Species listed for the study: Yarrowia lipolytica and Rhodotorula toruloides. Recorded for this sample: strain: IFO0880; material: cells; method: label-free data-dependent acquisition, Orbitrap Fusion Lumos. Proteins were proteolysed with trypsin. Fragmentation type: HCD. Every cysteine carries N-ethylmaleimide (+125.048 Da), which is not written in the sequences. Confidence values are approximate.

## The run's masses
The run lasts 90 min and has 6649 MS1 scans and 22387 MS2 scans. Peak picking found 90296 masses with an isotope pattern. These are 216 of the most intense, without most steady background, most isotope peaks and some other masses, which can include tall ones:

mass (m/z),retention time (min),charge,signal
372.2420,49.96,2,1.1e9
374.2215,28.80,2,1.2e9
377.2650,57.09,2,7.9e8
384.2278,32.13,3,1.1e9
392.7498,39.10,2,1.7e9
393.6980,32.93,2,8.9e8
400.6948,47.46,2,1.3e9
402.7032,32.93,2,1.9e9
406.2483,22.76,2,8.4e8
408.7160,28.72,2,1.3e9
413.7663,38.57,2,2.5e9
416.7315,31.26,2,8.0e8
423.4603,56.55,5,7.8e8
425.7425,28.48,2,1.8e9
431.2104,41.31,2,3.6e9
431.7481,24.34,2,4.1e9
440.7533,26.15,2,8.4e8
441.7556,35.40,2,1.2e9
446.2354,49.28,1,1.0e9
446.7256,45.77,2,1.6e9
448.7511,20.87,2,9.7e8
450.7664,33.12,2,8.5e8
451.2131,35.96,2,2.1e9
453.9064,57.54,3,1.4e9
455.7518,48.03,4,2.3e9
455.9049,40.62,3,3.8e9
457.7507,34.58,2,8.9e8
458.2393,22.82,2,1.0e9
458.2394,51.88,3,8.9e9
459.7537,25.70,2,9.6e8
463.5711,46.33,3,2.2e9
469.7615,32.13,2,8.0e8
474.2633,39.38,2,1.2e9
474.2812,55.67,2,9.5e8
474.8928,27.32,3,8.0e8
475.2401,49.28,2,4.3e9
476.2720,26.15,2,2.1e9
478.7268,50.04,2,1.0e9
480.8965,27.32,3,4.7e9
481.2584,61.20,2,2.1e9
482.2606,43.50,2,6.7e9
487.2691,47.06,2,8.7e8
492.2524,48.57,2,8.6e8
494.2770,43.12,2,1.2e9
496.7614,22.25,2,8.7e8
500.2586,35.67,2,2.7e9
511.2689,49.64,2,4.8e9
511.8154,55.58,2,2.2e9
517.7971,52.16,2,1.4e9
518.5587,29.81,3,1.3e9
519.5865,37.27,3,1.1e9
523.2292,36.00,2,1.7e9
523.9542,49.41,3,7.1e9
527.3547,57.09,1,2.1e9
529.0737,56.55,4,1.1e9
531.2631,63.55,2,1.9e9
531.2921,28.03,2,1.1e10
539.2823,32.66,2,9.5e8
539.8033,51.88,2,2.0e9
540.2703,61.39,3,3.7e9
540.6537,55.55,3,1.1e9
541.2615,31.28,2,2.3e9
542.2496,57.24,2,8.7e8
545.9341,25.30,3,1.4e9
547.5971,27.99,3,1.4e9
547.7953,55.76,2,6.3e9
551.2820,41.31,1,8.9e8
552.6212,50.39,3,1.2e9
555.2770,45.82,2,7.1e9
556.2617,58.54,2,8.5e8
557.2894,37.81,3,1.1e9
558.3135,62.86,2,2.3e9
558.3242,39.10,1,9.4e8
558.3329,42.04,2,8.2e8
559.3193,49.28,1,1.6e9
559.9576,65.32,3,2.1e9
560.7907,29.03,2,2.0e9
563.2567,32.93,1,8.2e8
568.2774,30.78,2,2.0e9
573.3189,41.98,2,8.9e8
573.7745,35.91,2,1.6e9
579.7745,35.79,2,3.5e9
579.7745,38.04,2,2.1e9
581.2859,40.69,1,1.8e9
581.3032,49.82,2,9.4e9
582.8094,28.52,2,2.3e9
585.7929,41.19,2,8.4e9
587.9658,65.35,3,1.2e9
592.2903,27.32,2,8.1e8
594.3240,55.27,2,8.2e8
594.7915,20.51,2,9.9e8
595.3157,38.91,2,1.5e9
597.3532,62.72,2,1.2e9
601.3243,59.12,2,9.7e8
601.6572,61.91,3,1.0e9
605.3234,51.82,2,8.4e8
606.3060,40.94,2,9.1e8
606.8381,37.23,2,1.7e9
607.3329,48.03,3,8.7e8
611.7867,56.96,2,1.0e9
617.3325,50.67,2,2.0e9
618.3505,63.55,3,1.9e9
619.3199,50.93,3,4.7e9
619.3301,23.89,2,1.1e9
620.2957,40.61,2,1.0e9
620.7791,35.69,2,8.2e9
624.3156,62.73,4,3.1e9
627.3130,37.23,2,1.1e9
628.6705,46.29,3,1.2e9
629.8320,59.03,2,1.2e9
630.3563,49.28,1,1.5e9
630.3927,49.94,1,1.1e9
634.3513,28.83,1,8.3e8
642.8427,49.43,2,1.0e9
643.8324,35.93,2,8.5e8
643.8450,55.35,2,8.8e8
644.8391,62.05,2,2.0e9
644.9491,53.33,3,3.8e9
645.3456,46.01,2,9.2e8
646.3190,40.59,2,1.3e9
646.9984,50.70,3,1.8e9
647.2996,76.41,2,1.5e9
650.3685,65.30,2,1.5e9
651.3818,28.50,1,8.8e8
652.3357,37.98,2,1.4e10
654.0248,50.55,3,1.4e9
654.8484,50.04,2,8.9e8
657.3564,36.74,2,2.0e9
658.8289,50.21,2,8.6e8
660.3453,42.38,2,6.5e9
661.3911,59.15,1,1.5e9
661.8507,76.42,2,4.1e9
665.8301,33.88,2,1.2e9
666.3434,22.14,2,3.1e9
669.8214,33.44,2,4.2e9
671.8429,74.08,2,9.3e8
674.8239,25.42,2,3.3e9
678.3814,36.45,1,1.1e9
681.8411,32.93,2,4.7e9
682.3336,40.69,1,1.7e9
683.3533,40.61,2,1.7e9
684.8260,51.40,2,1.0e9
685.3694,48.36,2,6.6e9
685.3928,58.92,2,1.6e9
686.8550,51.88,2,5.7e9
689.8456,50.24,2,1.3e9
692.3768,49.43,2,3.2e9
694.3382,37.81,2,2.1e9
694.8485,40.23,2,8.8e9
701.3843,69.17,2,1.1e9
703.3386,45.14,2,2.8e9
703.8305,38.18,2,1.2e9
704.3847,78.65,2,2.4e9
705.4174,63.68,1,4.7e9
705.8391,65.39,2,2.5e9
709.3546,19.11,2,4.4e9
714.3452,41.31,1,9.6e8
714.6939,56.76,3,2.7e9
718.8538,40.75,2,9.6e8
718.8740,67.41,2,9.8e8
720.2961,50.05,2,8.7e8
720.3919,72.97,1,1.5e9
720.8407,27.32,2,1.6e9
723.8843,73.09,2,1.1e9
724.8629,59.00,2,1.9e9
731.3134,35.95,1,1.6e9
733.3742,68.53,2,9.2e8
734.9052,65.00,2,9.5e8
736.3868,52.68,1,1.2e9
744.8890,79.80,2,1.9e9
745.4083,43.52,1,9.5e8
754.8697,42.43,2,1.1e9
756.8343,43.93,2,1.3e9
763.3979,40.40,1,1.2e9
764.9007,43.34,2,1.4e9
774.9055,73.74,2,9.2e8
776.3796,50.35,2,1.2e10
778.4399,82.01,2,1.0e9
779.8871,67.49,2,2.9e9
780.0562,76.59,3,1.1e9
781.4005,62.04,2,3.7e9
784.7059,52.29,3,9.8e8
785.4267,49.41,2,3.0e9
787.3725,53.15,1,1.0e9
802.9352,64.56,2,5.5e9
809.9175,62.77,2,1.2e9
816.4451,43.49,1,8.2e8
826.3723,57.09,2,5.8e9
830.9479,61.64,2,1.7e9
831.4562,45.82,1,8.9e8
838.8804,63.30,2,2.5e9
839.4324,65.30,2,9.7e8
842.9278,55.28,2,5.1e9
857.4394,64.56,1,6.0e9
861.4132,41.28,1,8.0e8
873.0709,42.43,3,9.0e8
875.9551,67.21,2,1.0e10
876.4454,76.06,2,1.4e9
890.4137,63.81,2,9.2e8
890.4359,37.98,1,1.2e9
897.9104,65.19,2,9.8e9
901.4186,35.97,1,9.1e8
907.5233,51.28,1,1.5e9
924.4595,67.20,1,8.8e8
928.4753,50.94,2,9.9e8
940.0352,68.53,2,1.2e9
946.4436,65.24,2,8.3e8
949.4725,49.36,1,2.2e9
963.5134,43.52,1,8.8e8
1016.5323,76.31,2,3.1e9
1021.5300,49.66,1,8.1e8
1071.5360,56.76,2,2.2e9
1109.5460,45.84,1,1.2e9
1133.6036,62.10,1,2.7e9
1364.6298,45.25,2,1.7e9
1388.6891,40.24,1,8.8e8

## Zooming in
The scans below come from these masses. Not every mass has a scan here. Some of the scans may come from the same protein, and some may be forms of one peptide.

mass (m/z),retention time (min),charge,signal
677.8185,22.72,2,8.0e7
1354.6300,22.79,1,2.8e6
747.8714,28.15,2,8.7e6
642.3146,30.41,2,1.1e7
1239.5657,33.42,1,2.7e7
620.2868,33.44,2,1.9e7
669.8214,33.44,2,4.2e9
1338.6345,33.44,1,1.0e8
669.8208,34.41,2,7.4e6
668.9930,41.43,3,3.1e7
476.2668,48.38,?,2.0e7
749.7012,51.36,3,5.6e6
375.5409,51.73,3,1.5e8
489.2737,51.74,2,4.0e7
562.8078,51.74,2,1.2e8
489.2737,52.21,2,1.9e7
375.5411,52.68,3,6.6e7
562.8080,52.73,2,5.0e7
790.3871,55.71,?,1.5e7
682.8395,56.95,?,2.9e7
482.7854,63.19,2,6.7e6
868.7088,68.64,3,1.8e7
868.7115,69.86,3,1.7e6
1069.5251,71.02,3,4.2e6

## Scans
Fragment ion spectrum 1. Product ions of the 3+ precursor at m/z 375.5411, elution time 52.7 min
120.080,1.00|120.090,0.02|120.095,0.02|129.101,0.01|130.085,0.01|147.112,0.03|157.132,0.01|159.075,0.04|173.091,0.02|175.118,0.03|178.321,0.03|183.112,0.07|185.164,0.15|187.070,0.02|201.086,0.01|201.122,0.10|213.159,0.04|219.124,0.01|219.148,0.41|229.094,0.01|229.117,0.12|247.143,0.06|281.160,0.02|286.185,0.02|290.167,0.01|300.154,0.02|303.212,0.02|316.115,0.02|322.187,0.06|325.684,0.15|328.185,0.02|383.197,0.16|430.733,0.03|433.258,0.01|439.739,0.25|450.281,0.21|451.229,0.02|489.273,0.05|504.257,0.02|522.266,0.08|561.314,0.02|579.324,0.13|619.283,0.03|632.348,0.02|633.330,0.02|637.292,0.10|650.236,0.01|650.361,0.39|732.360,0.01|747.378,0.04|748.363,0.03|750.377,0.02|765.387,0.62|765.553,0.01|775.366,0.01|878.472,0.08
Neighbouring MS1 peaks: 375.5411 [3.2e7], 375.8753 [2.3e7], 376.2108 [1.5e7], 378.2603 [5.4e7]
Best match: FVLDAEFRK
Reliability: 99%
Identified fragments: [(147.112, "y1"), (303.212, "y2"), (450.281, "y3"), (579.324, "y4"), (290.167, "y4^2+"), (650.361, "y5"), (325.684, "y5^2+"), (765.387, "y6"), (383.197, "y6^2+"), (878.472, "y7"), (439.739, "y7^2+"), (489.273, "y8^2+"), (247.143, "b2"), (129.101, "y1-H2O"), (130.085, "y1-NH3"), (286.185, "y2-NH3"), (433.258, "y3-NH3"), (561.314, "y4-H2O"), (281.160, "y4-H2O^2+"), (632.348, "y5-H2O"), (633.330, "y5-NH3"), (747.378, "y6-H2O"), (748.363, "y6-NH3"), (430.733, "y7-H2O^2+"), (219.148, "a2"), (159.075, "int DA-CO"), (173.091, "int AE-CO"), (185.164, "int VL-CO"), (187.070, "int DA"), (201.086, "int AE"), (201.122, "int LD-CO"), (213.159, "int VL"), (229.117, "int LD"), (300.154, "int LDA"), (316.115, "int DAE"), (328.185, "int VLD"), (504.257, "int AEFR"), (120.080, "immonium F")]

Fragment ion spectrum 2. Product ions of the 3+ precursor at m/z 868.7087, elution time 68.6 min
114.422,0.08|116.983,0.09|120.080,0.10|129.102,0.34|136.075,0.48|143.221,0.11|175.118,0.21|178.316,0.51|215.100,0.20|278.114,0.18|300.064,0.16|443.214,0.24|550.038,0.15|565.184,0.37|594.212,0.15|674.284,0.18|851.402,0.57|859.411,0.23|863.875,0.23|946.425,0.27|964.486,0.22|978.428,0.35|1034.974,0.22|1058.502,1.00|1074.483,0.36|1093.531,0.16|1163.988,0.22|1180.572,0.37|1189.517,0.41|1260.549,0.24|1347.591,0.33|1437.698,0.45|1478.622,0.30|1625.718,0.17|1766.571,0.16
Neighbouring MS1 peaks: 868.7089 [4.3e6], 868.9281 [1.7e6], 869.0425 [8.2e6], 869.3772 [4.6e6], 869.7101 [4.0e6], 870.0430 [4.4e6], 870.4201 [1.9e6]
Best match: YNEELTQTFMSAN(+0.98)QCTGFHTR
Reliability: 95%
Identified fragments: [(175.118, "y1"), (946.425, "y7"), (1074.483, "y8"), (1189.517, "y9"), (1260.549, "y10"), (1347.591, "y11"), (674.284, "y11^2+"), (1478.622, "y12"), (1625.718, "y13"), (863.875, "y14^2+"), (978.428, "y16^2+"), (1034.974, "y17^2+"), (1163.988, "y19^2+"), (278.114, "b2"), (120.080, "immonium F"), (136.075, "immonium Y")]

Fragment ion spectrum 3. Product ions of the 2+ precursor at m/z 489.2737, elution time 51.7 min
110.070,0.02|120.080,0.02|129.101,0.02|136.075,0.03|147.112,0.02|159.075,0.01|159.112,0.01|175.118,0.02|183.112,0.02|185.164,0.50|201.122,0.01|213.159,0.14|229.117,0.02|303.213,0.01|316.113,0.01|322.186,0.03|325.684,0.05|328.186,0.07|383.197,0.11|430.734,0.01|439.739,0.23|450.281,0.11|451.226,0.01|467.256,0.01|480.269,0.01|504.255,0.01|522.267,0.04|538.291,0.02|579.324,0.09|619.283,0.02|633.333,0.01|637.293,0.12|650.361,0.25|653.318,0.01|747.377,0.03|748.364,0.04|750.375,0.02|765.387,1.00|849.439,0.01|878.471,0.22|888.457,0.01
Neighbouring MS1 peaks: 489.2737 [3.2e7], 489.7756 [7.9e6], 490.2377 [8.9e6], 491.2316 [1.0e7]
Against scan 1, the neutral mass is about 147.07 Da lighter. Shared peaks include that scan's y3, y4, y5, y5^2+, y6, y6^2+, y7 and y7^2+.
Best match: VLDAEFRK
Reliability: 99%
Identified fragments: [(147.112, "y1"), (303.213, "y2"), (450.281, "y3"), (579.324, "y4"), (650.361, "y5"), (325.684, "y5^2+"), (765.387, "y6"), (383.197, "y6^2+"), (878.471, "y7"), (439.739, "y7^2+"), (213.159, "b2"), (328.186, "b3"), (129.101, "y1-H2O"), (633.333, "y5-NH3"), (747.377, "y6-H2O"), (748.364, "y6-NH3"), (430.734, "y7-H2O^2+"), (185.164, "a2"), (480.269, "precursor-H2O^2+"), (201.122, "int LD-CO"), (229.117, "int LD"), (316.113, "int DAE"), (504.255, "int AEFR"), (120.080, "immonium F")]

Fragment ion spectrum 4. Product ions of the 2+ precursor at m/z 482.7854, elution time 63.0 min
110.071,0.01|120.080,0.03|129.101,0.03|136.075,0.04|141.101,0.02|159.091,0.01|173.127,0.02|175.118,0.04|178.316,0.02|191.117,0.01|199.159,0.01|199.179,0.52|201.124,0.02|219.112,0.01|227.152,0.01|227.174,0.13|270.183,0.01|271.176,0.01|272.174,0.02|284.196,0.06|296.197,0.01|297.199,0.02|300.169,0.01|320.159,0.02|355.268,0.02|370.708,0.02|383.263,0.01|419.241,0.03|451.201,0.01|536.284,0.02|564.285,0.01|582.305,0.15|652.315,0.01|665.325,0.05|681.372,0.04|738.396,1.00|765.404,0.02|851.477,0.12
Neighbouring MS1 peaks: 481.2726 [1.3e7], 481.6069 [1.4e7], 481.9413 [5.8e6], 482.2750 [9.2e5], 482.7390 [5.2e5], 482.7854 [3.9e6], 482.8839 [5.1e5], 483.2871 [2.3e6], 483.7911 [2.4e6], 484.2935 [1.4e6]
Best match: IIGVYMIR
Reliability: 99%
Identified fragments: [(175.118, "y1"), (419.241, "y3"), (582.305, "y4"), (681.372, "y5"), (738.396, "y6"), (851.477, "y7"), (227.174, "b2"), (284.196, "b3"), (383.263, "b4"), (271.176, "y2-NH3"), (199.179, "a2"), (355.268, "a4"), (320.159, "int GVY"), (451.201, "int GVYM"), (136.075, "immonium Y")]

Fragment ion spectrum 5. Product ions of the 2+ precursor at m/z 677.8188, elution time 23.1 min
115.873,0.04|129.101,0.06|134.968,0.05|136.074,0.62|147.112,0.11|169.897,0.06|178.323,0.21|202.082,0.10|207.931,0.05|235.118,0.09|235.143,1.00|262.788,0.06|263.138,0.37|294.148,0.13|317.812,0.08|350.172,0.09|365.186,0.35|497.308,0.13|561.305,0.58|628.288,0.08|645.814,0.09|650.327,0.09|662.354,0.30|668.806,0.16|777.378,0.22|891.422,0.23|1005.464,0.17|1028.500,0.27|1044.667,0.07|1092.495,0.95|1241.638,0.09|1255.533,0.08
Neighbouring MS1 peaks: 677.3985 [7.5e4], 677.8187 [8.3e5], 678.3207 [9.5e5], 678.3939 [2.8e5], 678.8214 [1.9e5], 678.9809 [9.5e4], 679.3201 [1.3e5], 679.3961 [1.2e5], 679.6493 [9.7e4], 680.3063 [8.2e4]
Best match: VYSNNDTPVAM(+15.99)K
Reliability: 99%
Identified fragments: [(147.112, "y1"), (294.148, "y2"), (365.186, "y3"), (561.305, "y5"), (662.354, "y6"), (777.378, "y7"), (891.422, "y8"), (1005.464, "y9"), (1092.495, "y10"), (628.288, "y11^2+"), (263.138, "b2"), (350.172, "b3"), (129.101, "y1-H2O"), (497.308, "y5-CH4SO"), (1028.500, "y10-CH4SO"), (235.143, "a2"), (645.814, "precursor-CH4SO^2+"), (668.806, "precursor-H2O^2+"), (202.082, "int SN"), (136.074, "immonium Y")]

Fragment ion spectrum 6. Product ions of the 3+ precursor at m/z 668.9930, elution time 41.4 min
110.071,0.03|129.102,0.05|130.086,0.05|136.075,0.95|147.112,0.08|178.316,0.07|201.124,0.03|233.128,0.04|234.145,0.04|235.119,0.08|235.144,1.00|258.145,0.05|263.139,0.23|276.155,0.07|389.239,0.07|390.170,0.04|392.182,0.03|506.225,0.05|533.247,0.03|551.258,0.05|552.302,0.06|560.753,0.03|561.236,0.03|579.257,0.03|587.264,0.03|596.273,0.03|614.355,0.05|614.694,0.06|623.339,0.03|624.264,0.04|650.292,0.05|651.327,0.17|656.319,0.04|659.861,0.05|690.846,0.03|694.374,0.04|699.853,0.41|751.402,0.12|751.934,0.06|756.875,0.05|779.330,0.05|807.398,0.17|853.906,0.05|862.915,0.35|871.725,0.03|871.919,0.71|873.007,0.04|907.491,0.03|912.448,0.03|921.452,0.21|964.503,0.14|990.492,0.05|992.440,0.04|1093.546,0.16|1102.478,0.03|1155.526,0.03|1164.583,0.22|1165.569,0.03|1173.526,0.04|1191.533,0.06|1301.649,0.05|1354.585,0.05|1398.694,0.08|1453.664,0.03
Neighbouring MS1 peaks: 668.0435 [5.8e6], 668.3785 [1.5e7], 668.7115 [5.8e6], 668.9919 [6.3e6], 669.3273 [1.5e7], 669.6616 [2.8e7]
Best match: YVETNPHAEGGVGAAYIEK
Reliability: 50%
Runners-up: YVETNPHAEGGVGAAYLEK (50%)
Leucine and isoleucine cannot be told apart here.
Identified fragments under the best match: [(147.112, "y1"), (276.155, "y2"), (389.239, "y3"), (552.302, "y4"), (623.339, "y5"), (694.374, "y6"), (751.402, "y7"), (907.491, "y9"), (964.503, "y10"), (1093.546, "y11"), (1164.583, "y12"), (1301.649, "y13"), (651.327, "y13^2+"), (1398.694, "y14"), (699.853, "y14^2+"), (756.875, "y15^2+"), (807.398, "y16^2+"), (871.919, "y17^2+"), (921.452, "y18^2+"), (263.139, "b2"), (392.182, "b3"), (1453.664, "b15"), (129.102, "y1-H2O"), (130.086, "y1-NH3"), (258.145, "y2-H2O"), (690.846, "y14-H2O^2+"), (862.915, "y17-H2O^2+"), (912.448, "y18-H2O^2+"), (235.144, "a2"), (235.119, "int PH"), (110.071, "immonium H"), (136.075, "immonium Y")]

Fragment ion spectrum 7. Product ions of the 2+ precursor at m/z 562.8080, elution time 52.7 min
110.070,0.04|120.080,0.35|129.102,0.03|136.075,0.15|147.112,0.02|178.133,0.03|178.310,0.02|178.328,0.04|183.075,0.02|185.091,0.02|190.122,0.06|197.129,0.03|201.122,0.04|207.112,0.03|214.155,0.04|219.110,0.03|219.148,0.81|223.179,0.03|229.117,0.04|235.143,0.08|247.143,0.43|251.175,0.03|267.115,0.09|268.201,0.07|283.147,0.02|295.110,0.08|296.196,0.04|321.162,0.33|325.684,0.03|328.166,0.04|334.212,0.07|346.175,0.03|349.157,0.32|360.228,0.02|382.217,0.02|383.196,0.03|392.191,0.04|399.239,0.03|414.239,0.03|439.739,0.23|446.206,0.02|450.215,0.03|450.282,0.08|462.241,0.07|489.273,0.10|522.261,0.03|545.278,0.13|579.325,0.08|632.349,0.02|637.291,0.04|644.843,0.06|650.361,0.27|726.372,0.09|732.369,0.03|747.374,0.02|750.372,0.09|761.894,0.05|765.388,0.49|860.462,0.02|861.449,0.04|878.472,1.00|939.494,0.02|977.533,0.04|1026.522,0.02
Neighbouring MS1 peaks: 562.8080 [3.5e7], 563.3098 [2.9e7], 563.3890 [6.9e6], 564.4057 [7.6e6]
Same neutral mass as scan 1, in a different charge state and at about the same time. The peaks in common include scan 1's y4, y5, y5^2+, y6, y6^2+, y7, y7^2+ and y8^2+.
Best match: FVLDAEFRK
Reliability: 99%
Identified fragments: [(147.112, "y1"), (450.282, "y3"), (579.325, "y4"), (650.361, "y5"), (325.684, "y5^2+"), (765.388, "y6"), (383.196, "y6^2+"), (878.472, "y7"), (439.739, "y7^2+"), (977.533, "y8"), (489.273, "y8^2+"), (247.143, "b2"), (360.228, "b3"), (129.102, "y1-H2O"), (632.349, "y5-H2O"), (747.374, "y6-H2O"), (860.462, "y7-H2O"), (861.449, "y7-NH3"), (219.148, "a2"), (201.122, "int LD-CO"), (229.117, "int LD"), (120.080, "immonium F")]

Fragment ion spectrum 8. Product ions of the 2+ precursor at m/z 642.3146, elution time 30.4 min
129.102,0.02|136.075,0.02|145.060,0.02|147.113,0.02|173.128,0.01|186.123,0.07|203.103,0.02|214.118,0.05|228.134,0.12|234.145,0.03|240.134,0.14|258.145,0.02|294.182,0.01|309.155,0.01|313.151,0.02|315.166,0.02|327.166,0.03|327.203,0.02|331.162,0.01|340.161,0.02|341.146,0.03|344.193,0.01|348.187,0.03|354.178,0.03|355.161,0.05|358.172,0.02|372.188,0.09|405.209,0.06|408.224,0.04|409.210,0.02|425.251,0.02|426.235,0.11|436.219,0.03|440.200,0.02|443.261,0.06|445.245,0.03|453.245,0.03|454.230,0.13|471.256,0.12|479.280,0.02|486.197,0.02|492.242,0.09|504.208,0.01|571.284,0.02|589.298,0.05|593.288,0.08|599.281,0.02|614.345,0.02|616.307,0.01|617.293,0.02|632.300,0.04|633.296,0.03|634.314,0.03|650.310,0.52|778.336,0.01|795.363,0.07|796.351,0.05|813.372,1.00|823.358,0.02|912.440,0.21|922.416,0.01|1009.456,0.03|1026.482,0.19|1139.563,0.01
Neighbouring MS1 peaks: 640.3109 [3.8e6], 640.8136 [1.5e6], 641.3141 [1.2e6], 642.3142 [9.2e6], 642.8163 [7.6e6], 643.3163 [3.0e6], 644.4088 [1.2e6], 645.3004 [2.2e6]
Best match: GSLNVYGTSGNSK
Reliability: 99%
Identified fragments: [(147.113, "y1"), (234.145, "y2"), (348.187, "y3"), (405.209, "y4"), (492.242, "y5"), (593.288, "y6"), (650.310, "y7"), (813.372, "y8"), (912.440, "y9"), (1026.482, "y10"), (1139.563, "y11"), (145.060, "b2"), (258.145, "b3"), (372.188, "b4"), (471.256, "b5"), (634.314, "b6"), (129.102, "y1-H2O"), (331.162, "y3-NH3"), (632.300, "y7-H2O"), (795.363, "y8-H2O"), (796.351, "y8-NH3"), (1009.456, "y10-NH3"), (240.134, "b3-H2O"), (354.178, "b4-H2O"), (355.161, "b4-NH3"), (453.245, "b5-H2O"), (454.230, "b5-NH3"), (616.307, "b6-H2O"), (617.293, "b6-NH3"), (344.193, "a4"), (443.261, "a5"), (186.123, "int NV-CO"), (214.118, "int NV"), (228.134, "int LN"), (315.166, "int SLN"), (327.203, "int LNV"), (136.075, "immonium Y")]

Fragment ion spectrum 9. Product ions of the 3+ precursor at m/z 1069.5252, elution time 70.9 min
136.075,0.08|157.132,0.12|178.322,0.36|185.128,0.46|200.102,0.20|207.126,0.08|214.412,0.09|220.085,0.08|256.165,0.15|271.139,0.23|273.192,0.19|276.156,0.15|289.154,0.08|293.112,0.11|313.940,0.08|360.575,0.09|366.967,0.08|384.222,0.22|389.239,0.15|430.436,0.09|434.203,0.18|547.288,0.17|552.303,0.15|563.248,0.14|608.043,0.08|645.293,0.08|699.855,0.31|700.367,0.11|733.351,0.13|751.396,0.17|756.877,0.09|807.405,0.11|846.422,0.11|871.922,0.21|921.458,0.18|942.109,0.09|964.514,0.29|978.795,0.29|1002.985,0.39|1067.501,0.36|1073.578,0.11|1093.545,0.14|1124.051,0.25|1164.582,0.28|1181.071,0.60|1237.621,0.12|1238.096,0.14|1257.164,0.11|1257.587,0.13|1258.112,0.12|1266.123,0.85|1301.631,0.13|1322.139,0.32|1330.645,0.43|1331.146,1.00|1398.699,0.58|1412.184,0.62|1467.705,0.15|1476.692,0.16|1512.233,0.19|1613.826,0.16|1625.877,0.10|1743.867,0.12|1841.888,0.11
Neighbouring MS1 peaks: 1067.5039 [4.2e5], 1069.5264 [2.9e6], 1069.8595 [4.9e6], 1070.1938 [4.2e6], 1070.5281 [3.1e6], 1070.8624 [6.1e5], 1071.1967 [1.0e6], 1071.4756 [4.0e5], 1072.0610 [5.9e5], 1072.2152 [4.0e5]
Best match: IAAQYEGLNLEYVETNPHAEGGVGAAYIEK
Reliability: 50%
Runners-up: IAAQYEGLNLEYVETNPHAEGGVGAAYLEK (50%)
Leucine and isoleucine cannot be told apart here.
Identified fragments under the best match: [(276.156, "y2"), (389.239, "y3"), (552.303, "y4"), (751.396, "y7"), (964.514, "y10"), (1093.545, "y11"), (1164.582, "y12"), (1301.631, "y13"), (1398.699, "y14"), (699.855, "y14^2+"), (756.877, "y15^2+"), (807.405, "y16^2+"), (871.922, "y17^2+"), (1841.888, "y18"), (921.458, "y18^2+"), (1002.985, "y19^2+"), (1067.501, "y20^2+"), (1124.051, "y21^2+"), (1181.071, "y22^2+"), (1237.621, "y23^2+"), (1266.123, "y24^2+"), (1330.645, "y25^2+"), (1412.184, "y26^2+"), (185.128, "b2"), (256.165, "b3"), (384.222, "b4"), (547.288, "b5"), (733.351, "b7"), (846.422, "b8"), (1073.578, "b10"), (1257.587, "y24-NH3^2+"), (1322.139, "y25-NH3^2+"), (1467.705, "y27-NH3^2+"), (157.132, "a2"), (200.102, "int AQ"), (271.139, "int AAQ"), (293.112, "int YE"), (434.203, "int AAQY"), (136.075, "immonium Y"), (1331.146, "y25^2+ M+1")]

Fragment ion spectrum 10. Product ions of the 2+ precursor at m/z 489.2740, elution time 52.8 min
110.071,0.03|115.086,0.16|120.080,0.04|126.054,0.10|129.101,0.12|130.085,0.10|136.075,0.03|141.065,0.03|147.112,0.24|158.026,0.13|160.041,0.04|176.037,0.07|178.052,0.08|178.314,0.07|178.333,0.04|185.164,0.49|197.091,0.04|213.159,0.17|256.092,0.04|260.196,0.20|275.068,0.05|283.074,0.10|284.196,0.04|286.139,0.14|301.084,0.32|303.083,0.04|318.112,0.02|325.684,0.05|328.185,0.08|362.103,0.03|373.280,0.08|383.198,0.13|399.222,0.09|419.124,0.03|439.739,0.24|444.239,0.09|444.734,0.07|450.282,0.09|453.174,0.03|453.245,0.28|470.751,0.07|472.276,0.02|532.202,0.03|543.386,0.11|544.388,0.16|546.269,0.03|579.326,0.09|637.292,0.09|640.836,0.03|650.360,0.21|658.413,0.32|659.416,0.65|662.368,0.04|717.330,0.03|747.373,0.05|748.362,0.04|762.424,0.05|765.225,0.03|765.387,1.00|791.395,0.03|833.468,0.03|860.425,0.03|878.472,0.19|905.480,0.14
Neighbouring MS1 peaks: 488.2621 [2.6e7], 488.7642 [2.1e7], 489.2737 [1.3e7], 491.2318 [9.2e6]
The same precursor as scan 3. Recurring here: scan 3's y3, y4, y5, y5^2+, y6, y6^2+, y7 and y7^2+.
Best match: VLDAEFRK
Reliability: 99%
Identified fragments: [(147.112, "y1"), (450.282, "y3"), (579.326, "y4"), (650.360, "y5"), (325.684, "y5^2+"), (765.387, "y6"), (383.198, "y6^2+"), (878.472, "y7"), (439.739, "y7^2+"), (213.159, "b2"), (328.185, "b3"), (399.222, "b4"), (129.101, "y1-H2O"), (130.085, "y1-NH3"), (747.373, "y6-H2O"), (748.362, "y6-NH3"), (185.164, "a2"), (120.080, "immonium F")]

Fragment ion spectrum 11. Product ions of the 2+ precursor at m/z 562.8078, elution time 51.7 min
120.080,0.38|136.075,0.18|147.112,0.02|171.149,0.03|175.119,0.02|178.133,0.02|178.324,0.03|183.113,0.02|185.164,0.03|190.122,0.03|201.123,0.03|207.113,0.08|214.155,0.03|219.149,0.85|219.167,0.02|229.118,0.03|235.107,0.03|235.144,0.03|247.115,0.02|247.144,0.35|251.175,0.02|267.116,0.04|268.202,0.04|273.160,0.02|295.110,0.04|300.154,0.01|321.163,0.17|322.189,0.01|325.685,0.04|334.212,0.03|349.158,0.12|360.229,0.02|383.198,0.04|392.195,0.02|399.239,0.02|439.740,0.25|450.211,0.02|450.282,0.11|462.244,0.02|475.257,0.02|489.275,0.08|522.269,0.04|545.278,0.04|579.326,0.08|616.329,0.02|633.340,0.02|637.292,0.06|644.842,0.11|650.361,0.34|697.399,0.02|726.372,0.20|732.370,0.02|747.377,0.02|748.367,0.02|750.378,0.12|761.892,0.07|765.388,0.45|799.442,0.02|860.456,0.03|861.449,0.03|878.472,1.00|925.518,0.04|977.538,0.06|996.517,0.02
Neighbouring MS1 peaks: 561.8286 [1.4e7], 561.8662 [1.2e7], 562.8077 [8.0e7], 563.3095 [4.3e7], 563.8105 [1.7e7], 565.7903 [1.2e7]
Same precursor as scan 7. Shared peaks include scan 7's y5, y5^2+, y6, y6^2+, y7, y7^2+, y8 and y8^2+.
Best match: FVLDAEFRK
Reliability: 99%
Identified fragments: [(147.112, "y1"), (450.282, "y3"), (579.326, "y4"), (650.361, "y5"), (325.685, "y5^2+"), (765.388, "y6"), (383.198, "y6^2+"), (878.472, "y7"), (439.740, "y7^2+"), (977.538, "y8"), (489.275, "y8^2+"), (247.144, "b2"), (360.229, "b3"), (475.257, "b4"), (633.340, "y5-NH3"), (747.377, "y6-H2O"), (748.367, "y6-NH3"), (860.456, "y7-H2O"), (861.449, "y7-NH3"), (219.149, "a2"), (201.123, "int LD-CO"), (229.118, "int LD"), (300.154, "int LDA"), (120.080, "immonium F")]

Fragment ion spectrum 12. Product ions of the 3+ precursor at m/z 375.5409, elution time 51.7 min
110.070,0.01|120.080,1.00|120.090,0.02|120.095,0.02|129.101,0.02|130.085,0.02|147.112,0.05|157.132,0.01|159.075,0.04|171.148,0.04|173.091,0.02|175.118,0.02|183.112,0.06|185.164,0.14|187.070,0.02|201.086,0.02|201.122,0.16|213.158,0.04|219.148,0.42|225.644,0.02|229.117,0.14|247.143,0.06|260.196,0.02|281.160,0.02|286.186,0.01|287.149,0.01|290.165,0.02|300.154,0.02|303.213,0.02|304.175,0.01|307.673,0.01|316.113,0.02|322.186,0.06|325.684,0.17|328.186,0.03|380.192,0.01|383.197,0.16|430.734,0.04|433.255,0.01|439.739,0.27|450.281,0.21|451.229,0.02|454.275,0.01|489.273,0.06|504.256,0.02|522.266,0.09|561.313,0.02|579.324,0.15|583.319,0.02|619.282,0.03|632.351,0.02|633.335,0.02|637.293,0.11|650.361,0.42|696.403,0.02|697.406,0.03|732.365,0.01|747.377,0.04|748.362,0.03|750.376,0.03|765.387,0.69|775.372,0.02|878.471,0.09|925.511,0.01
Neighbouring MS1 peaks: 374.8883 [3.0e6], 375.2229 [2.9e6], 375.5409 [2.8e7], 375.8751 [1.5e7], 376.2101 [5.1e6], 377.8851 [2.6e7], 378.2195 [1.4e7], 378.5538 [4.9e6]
Same neutral mass as scan 11, in a different charge state and at about the same time. Shared peaks include that scan's y4, y5, y5^2+, y6, y6^2+, y7, y7^2+ and y8^2+.
Best match: FVLDAEFRK
Reliability: 99%
Identified fragments: [(147.112, "y1"), (303.213, "y2"), (450.281, "y3"), (225.644, "y3^2+"), (579.324, "y4"), (290.165, "y4^2+"), (650.361, "y5"), (325.684, "y5^2+"), (765.387, "y6"), (383.197, "y6^2+"), (878.471, "y7"), (439.739, "y7^2+"), (489.273, "y8^2+"), (247.143, "b2"), (129.101, "y1-H2O"), (130.085, "y1-NH3"), (286.186, "y2-NH3"), (433.255, "y3-NH3"), (561.313, "y4-H2O"), (281.160, "y4-H2O^2+"), (632.351, "y5-H2O"), (633.335, "y5-NH3"), (747.377, "y6-H2O"), (748.362, "y6-NH3"), (430.734, "y7-H2O^2+"), (219.148, "a2"), (159.075, "int DA-CO"), (173.091, "int AE-CO"), (185.164, "int VL-CO"), (187.070, "int DA"), (201.086, "int AE"), (201.122, "int LD-CO"), (213.158, "int VL"), (229.117, "int LD"), (300.154, "int LDA"), (304.175, "int FR"), (316.113, "int DAE"), (328.186, "int VLD"), (504.256, "int AEFR"), (120.080, "immonium F")]

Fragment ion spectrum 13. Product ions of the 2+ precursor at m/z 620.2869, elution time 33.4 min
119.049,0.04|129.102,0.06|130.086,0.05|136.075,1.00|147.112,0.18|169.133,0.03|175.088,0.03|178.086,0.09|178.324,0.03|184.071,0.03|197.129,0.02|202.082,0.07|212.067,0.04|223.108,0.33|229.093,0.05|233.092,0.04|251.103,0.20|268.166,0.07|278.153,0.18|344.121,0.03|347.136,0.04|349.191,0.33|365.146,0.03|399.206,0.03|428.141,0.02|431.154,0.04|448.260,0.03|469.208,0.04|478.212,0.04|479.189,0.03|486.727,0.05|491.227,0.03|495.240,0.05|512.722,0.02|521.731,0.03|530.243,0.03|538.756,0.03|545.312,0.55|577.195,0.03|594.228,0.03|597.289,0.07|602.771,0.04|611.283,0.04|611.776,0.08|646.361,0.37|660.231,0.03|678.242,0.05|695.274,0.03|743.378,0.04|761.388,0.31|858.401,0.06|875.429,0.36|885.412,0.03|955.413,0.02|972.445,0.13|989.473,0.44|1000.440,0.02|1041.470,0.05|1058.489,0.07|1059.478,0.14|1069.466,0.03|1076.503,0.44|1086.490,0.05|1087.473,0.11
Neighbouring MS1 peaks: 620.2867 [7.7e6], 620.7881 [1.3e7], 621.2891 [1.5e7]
Best match: YSNNDTPVAMK
Reliability: 99%
Identified fragments: [(147.112, "y1"), (278.153, "y2"), (349.191, "y3"), (448.260, "y4"), (545.312, "y5"), (646.361, "y6"), (761.388, "y7"), (875.429, "y8"), (989.473, "y9"), (495.240, "y9^2+"), (1076.503, "y10"), (538.756, "y10^2+"), (251.103, "b2"), (365.146, "b3"), (479.189, "b4"), (129.102, "y1-H2O"), (130.086, "y1-NH3"), (743.378, "y7-H2O"), (858.401, "y8-NH3"), (972.445, "y9-NH3"), (486.727, "y9-NH3^2+"), (1058.489, "y10-H2O"), (1059.478, "y10-NH3"), (530.243, "y10-NH3^2+"), (233.092, "b2-H2O"), (347.136, "b3-H2O"), (577.195, "b5-NH3"), (678.242, "b6-NH3"), (223.108, "a2"), (611.283, "precursor-H2O^2+"), (611.776, "precursor-NH3^2+"), (169.133, "int PV-CO"), (184.071, "int SN-H2O"), (197.129, "int PV"), (202.082, "int SN"), (229.093, "int NN"), (268.166, "int PVA"), (344.121, "int NND"), (399.206, "int PVAM"), (431.154, "int SNND"), (136.075, "immonium Y")]

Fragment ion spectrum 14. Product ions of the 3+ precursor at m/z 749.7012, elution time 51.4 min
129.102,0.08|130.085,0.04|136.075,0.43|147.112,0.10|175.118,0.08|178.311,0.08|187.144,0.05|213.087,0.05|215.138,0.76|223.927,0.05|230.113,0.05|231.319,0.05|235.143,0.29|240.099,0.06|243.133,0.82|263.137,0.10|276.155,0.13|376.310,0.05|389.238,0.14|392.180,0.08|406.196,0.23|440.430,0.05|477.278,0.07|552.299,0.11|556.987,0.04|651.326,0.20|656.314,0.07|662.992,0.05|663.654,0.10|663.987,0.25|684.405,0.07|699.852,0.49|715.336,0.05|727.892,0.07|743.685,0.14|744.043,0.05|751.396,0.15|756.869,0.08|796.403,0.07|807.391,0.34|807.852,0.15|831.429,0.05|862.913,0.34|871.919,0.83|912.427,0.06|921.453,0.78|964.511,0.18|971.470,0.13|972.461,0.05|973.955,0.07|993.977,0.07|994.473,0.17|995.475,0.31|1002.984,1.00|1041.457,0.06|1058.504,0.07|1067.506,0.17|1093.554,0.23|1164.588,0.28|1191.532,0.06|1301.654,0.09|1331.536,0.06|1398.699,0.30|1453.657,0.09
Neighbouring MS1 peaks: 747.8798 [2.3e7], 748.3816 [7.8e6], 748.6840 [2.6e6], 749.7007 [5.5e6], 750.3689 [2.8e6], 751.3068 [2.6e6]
Best match: LEYVETNPHAEGGVGAAYIEK
Reliability: 50%
Runners-up: LEYVETNPHAEGGVGAAYLEK (50%)
Leucine and isoleucine cannot be told apart here.
Identified fragments under the best match: [(147.112, "y1"), (276.155, "y2"), (389.238, "y3"), (552.299, "y4"), (751.396, "y7"), (964.511, "y10"), (1093.554, "y11"), (1164.588, "y12"), (1301.654, "y13"), (651.326, "y13^2+"), (1398.699, "y14"), (699.852, "y14^2+"), (756.869, "y15^2+"), (807.391, "y16^2+"), (871.919, "y17^2+"), (921.453, "y18^2+"), (1002.984, "y19^2+"), (1067.506, "y20^2+"), (243.133, "b2"), (406.196, "b3"), (129.102, "y1-H2O"), (130.085, "y1-NH3"), (862.913, "y17-H2O^2+"), (993.977, "y19-H2O^2+"), (994.473, "y19-NH3^2+"), (1058.504, "y20-H2O^2+"), (215.138, "a2"), (235.143, "int YV-CO"), (263.137, "int YV"), (392.180, "int EYV"), (136.075, "immonium Y")]

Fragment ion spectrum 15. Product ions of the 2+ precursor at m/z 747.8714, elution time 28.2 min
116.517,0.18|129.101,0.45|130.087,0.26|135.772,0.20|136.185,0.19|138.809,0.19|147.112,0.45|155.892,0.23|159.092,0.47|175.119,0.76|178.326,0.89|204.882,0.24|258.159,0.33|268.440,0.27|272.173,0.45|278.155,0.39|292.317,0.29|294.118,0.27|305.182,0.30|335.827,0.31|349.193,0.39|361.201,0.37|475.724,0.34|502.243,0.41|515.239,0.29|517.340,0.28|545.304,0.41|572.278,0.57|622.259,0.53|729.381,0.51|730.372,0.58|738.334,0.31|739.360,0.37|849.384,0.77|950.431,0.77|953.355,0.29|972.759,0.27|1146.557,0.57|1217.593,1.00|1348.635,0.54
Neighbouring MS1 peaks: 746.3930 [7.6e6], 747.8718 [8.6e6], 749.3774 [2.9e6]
Compared with scan 13, this peptide measures about 255.17 Da heavier. Shared peaks include scan 13's y1, y2, y3 and y5.
Best match: RVYSNNDTPVAMK
Reliability: 90%
Identified fragments: [(147.112, "y1"), (278.155, "y2"), (349.193, "y3"), (545.304, "y5"), (849.384, "b7"), (950.431, "b8"), (475.724, "b8^2+"), (1146.557, "b10"), (1217.593, "b11"), (1348.635, "b12"), (129.101, "y1-H2O"), (130.087, "y1-NH3"), (515.239, "b9-H2O^2+"), (739.360, "precursor-NH3^2+")]

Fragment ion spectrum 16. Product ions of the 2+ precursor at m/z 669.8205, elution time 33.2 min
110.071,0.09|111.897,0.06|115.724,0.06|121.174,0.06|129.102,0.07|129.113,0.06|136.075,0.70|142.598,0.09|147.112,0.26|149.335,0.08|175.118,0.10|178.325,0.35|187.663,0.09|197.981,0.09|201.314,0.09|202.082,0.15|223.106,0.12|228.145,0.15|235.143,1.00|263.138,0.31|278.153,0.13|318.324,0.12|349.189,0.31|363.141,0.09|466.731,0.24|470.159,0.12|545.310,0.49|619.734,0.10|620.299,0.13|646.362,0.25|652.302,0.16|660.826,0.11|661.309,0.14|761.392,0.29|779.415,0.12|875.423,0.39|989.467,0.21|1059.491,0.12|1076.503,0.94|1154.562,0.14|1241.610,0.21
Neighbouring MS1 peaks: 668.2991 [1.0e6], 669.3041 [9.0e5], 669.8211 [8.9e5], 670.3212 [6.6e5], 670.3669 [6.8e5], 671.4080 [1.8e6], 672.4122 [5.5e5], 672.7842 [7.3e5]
Against scan 5, the neutral mass is about 16.00 Da lighter. Shared peaks include that scan's b2 and y1. Moved by the same mass: scan 5's y2 to 278.153, y3 to 349.189, y5 to 545.310, y6 to 646.362, y7 to 761.392.
Best match: VYSNNDTPVAMK
Reliability: 99%
Identified fragments: [(147.112, "y1"), (278.153, "y2"), (349.189, "y3"), (545.310, "y5"), (646.362, "y6"), (761.392, "y7"), (875.423, "y8"), (989.467, "y9"), (1076.503, "y10"), (263.138, "b2"), (129.102, "y1-H2O"), (1059.491, "y10-NH3"), (235.143, "a2"), (660.826, "precursor-H2O^2+"), (661.309, "precursor-NH3^2+"), (202.082, "int SN"), (136.075, "immonium Y")]

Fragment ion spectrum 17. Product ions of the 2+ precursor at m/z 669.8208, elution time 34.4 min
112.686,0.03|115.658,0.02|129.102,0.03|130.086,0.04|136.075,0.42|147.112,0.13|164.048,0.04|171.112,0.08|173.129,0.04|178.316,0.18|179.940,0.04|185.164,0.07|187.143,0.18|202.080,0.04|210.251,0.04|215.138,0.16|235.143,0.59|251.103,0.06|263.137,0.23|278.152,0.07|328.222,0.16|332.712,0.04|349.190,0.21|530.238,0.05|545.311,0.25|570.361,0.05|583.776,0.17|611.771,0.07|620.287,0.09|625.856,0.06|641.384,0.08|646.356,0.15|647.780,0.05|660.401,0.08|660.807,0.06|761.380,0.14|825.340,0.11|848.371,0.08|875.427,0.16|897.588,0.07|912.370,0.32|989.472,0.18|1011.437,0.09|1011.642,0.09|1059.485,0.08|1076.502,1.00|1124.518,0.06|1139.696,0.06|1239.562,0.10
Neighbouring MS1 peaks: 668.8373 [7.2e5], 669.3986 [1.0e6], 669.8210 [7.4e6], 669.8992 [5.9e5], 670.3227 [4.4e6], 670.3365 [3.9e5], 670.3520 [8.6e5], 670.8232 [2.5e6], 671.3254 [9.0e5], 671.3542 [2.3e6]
Same precursor as scan 16. Recurring here: scan 16's y2, y3, y5, y6, y7, y8, y9 and y10.
Best match: VYSNNDTPVAMK
Reliability: 99%
Identified fragments: [(147.112, "y1"), (278.152, "y2"), (349.190, "y3"), (545.311, "y5"), (646.356, "y6"), (761.380, "y7"), (875.427, "y8"), (989.472, "y9"), (1076.502, "y10"), (1239.562, "y11"), (620.287, "y11^2+"), (263.137, "b2"), (129.102, "y1-H2O"), (130.086, "y1-NH3"), (1059.485, "y10-NH3"), (530.238, "y10-NH3^2+"), (611.771, "y11-NH3^2+"), (235.143, "a2"), (660.807, "precursor-H2O^2+"), (171.112, "int VA"), (202.080, "int SN"), (251.103, "int YS"), (136.075, "immonium Y")]

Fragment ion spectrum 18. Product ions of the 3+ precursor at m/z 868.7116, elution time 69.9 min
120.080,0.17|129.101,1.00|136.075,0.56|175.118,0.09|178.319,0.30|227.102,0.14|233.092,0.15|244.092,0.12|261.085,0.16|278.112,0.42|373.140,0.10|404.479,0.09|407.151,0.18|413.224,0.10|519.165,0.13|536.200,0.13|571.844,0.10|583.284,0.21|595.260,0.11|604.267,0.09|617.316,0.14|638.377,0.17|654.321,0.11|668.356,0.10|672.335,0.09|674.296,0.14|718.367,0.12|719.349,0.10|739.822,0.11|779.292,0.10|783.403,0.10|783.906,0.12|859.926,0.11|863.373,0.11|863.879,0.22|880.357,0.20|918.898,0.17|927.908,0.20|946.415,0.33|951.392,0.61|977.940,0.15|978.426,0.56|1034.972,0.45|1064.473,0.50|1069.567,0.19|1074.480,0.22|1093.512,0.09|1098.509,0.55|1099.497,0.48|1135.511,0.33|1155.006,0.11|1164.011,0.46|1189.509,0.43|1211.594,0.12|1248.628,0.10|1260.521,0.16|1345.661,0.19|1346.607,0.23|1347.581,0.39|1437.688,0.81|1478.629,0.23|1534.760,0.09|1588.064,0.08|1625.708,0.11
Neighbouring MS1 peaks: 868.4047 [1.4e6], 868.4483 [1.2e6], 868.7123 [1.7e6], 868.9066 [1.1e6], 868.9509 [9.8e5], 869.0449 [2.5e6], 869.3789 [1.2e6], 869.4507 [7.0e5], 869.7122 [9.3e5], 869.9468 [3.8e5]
The same precursor as scan 2. The peaks in common include that scan's y11, y11^2+, y12, y13, y14^2+, y16^2+, y17^2+ and y19^2+.
Best match: YNEELTQTFMSAN(+0.98)QCTGFHTR
Reliability: 98%
Identified fragments: [(175.118, "y1"), (413.224, "y3"), (617.316, "y5"), (718.367, "y6"), (946.415, "y7"), (1074.480, "y8"), (1189.509, "y9"), (595.260, "y9^2+"), (1260.521, "y10"), (1347.581, "y11"), (674.296, "y11^2+"), (1478.629, "y12"), (739.822, "y12^2+"), (1625.708, "y13"), (863.879, "y14^2+"), (927.908, "y15^2+"), (978.426, "y16^2+"), (1034.972, "y17^2+"), (1099.497, "y18^2+"), (1164.011, "y19^2+"), (278.112, "b2"), (407.151, "b3"), (536.200, "b4"), (918.898, "y15-H2O^2+"), (1155.006, "y19-H2O^2+"), (261.085, "b2-NH3"), (519.165, "b4-NH3"), (244.092, "int NE"), (373.140, "int NEE"), (120.080, "immonium F"), (136.075, "immonium Y")]

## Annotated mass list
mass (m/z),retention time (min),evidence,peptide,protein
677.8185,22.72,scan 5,VYSNNDTPVAM(+15.99)K,Elongation factor 1-gamma 1 (A0A0K3CL51)
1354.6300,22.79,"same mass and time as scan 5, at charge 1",VYSNNDTPVAM(+15.99)K,Elongation factor 1-gamma 1 (A0A0K3CL51)
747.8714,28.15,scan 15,RVYSNNDTPVAMK,Elongation factor 1-gamma 1 (A0A0K3CL51)
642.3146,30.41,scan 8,GSLNVYGTSGNSK,Elongation factor 1-gamma 1 (A0A0K3CL51)
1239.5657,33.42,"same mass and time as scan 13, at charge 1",YSNNDTPVAMK,Elongation factor 1-gamma 1 (A0A0K3CL51)
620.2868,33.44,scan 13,YSNNDTPVAMK,Elongation factor 1-gamma 1 (A0A0K3CL51)
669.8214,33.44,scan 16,VYSNNDTPVAMK,Elongation factor 1-gamma 1 (A0A0K3CL51)
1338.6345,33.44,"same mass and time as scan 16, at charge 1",VYSNNDTPVAMK,Elongation factor 1-gamma 1 (A0A0K3CL51)
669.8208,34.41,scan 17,VYSNNDTPVAMK,Elongation factor 1-gamma 1 (A0A0K3CL51)
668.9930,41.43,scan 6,YVETNPHAEGGVGAAYIEK (I or L uncertain),Elongation factor 1-gamma 1 (A0A0K3CL51)
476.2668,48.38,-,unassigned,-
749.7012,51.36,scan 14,LEYVETNPHAEGGVGAAYIEK (I or L uncertain),Elongation factor 1-gamma 1 (A0A0K3CL51)
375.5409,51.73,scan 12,FVLDAEFRK,Elongation factor 1-gamma 1 (A0A0K3CL51)
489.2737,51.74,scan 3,VLDAEFRK,Elongation factor 1-gamma 1 (A0A0K3CL51)
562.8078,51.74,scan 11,FVLDAEFRK,Elongation factor 1-gamma 1 (A0A0K3CL51)
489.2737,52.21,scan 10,VLDAEFRK,Elongation factor 1-gamma 1 (A0A0K3CL51)
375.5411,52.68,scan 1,FVLDAEFRK,Elongation factor 1-gamma 1 (A0A0K3CL51)
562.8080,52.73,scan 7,FVLDAEFRK,Elongation factor 1-gamma 1 (A0A0K3CL51)
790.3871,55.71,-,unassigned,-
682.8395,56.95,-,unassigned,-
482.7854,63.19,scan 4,IIGVYMIR,Elongation factor 1-gamma 1 (A0A0K3CL51)
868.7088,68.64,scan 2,YNEELTQTFMSAN(+0.98)QCTGFHTR,Elongation factor 1-gamma 1 (A0A0K3CL51)
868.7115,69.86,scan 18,YNEELTQTFMSAN(+0.98)QCTGFHTR,Elongation factor 1-gamma 1 (A0A0K3CL51)
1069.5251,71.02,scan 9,IAAQYEGLNLEYVETNPHAEGGVGAAYIEK (I or L uncertain),Elongation factor 1-gamma 1 (A0A0K3CL51)

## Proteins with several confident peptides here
- Scans 1, 2, 3, 4, 5, 6, 7, 8, 9, 10, 11, 12, 13, 14, 15, 16, 17 and 18: 11 peptides of Elongation factor 1-gamma 1 (FGENESH: predicted gene_11.40, A0A0K3CL51). These scans cover residues 18-47, 172-180, 273-285, 305-325 and 335-355 of its 408 residues.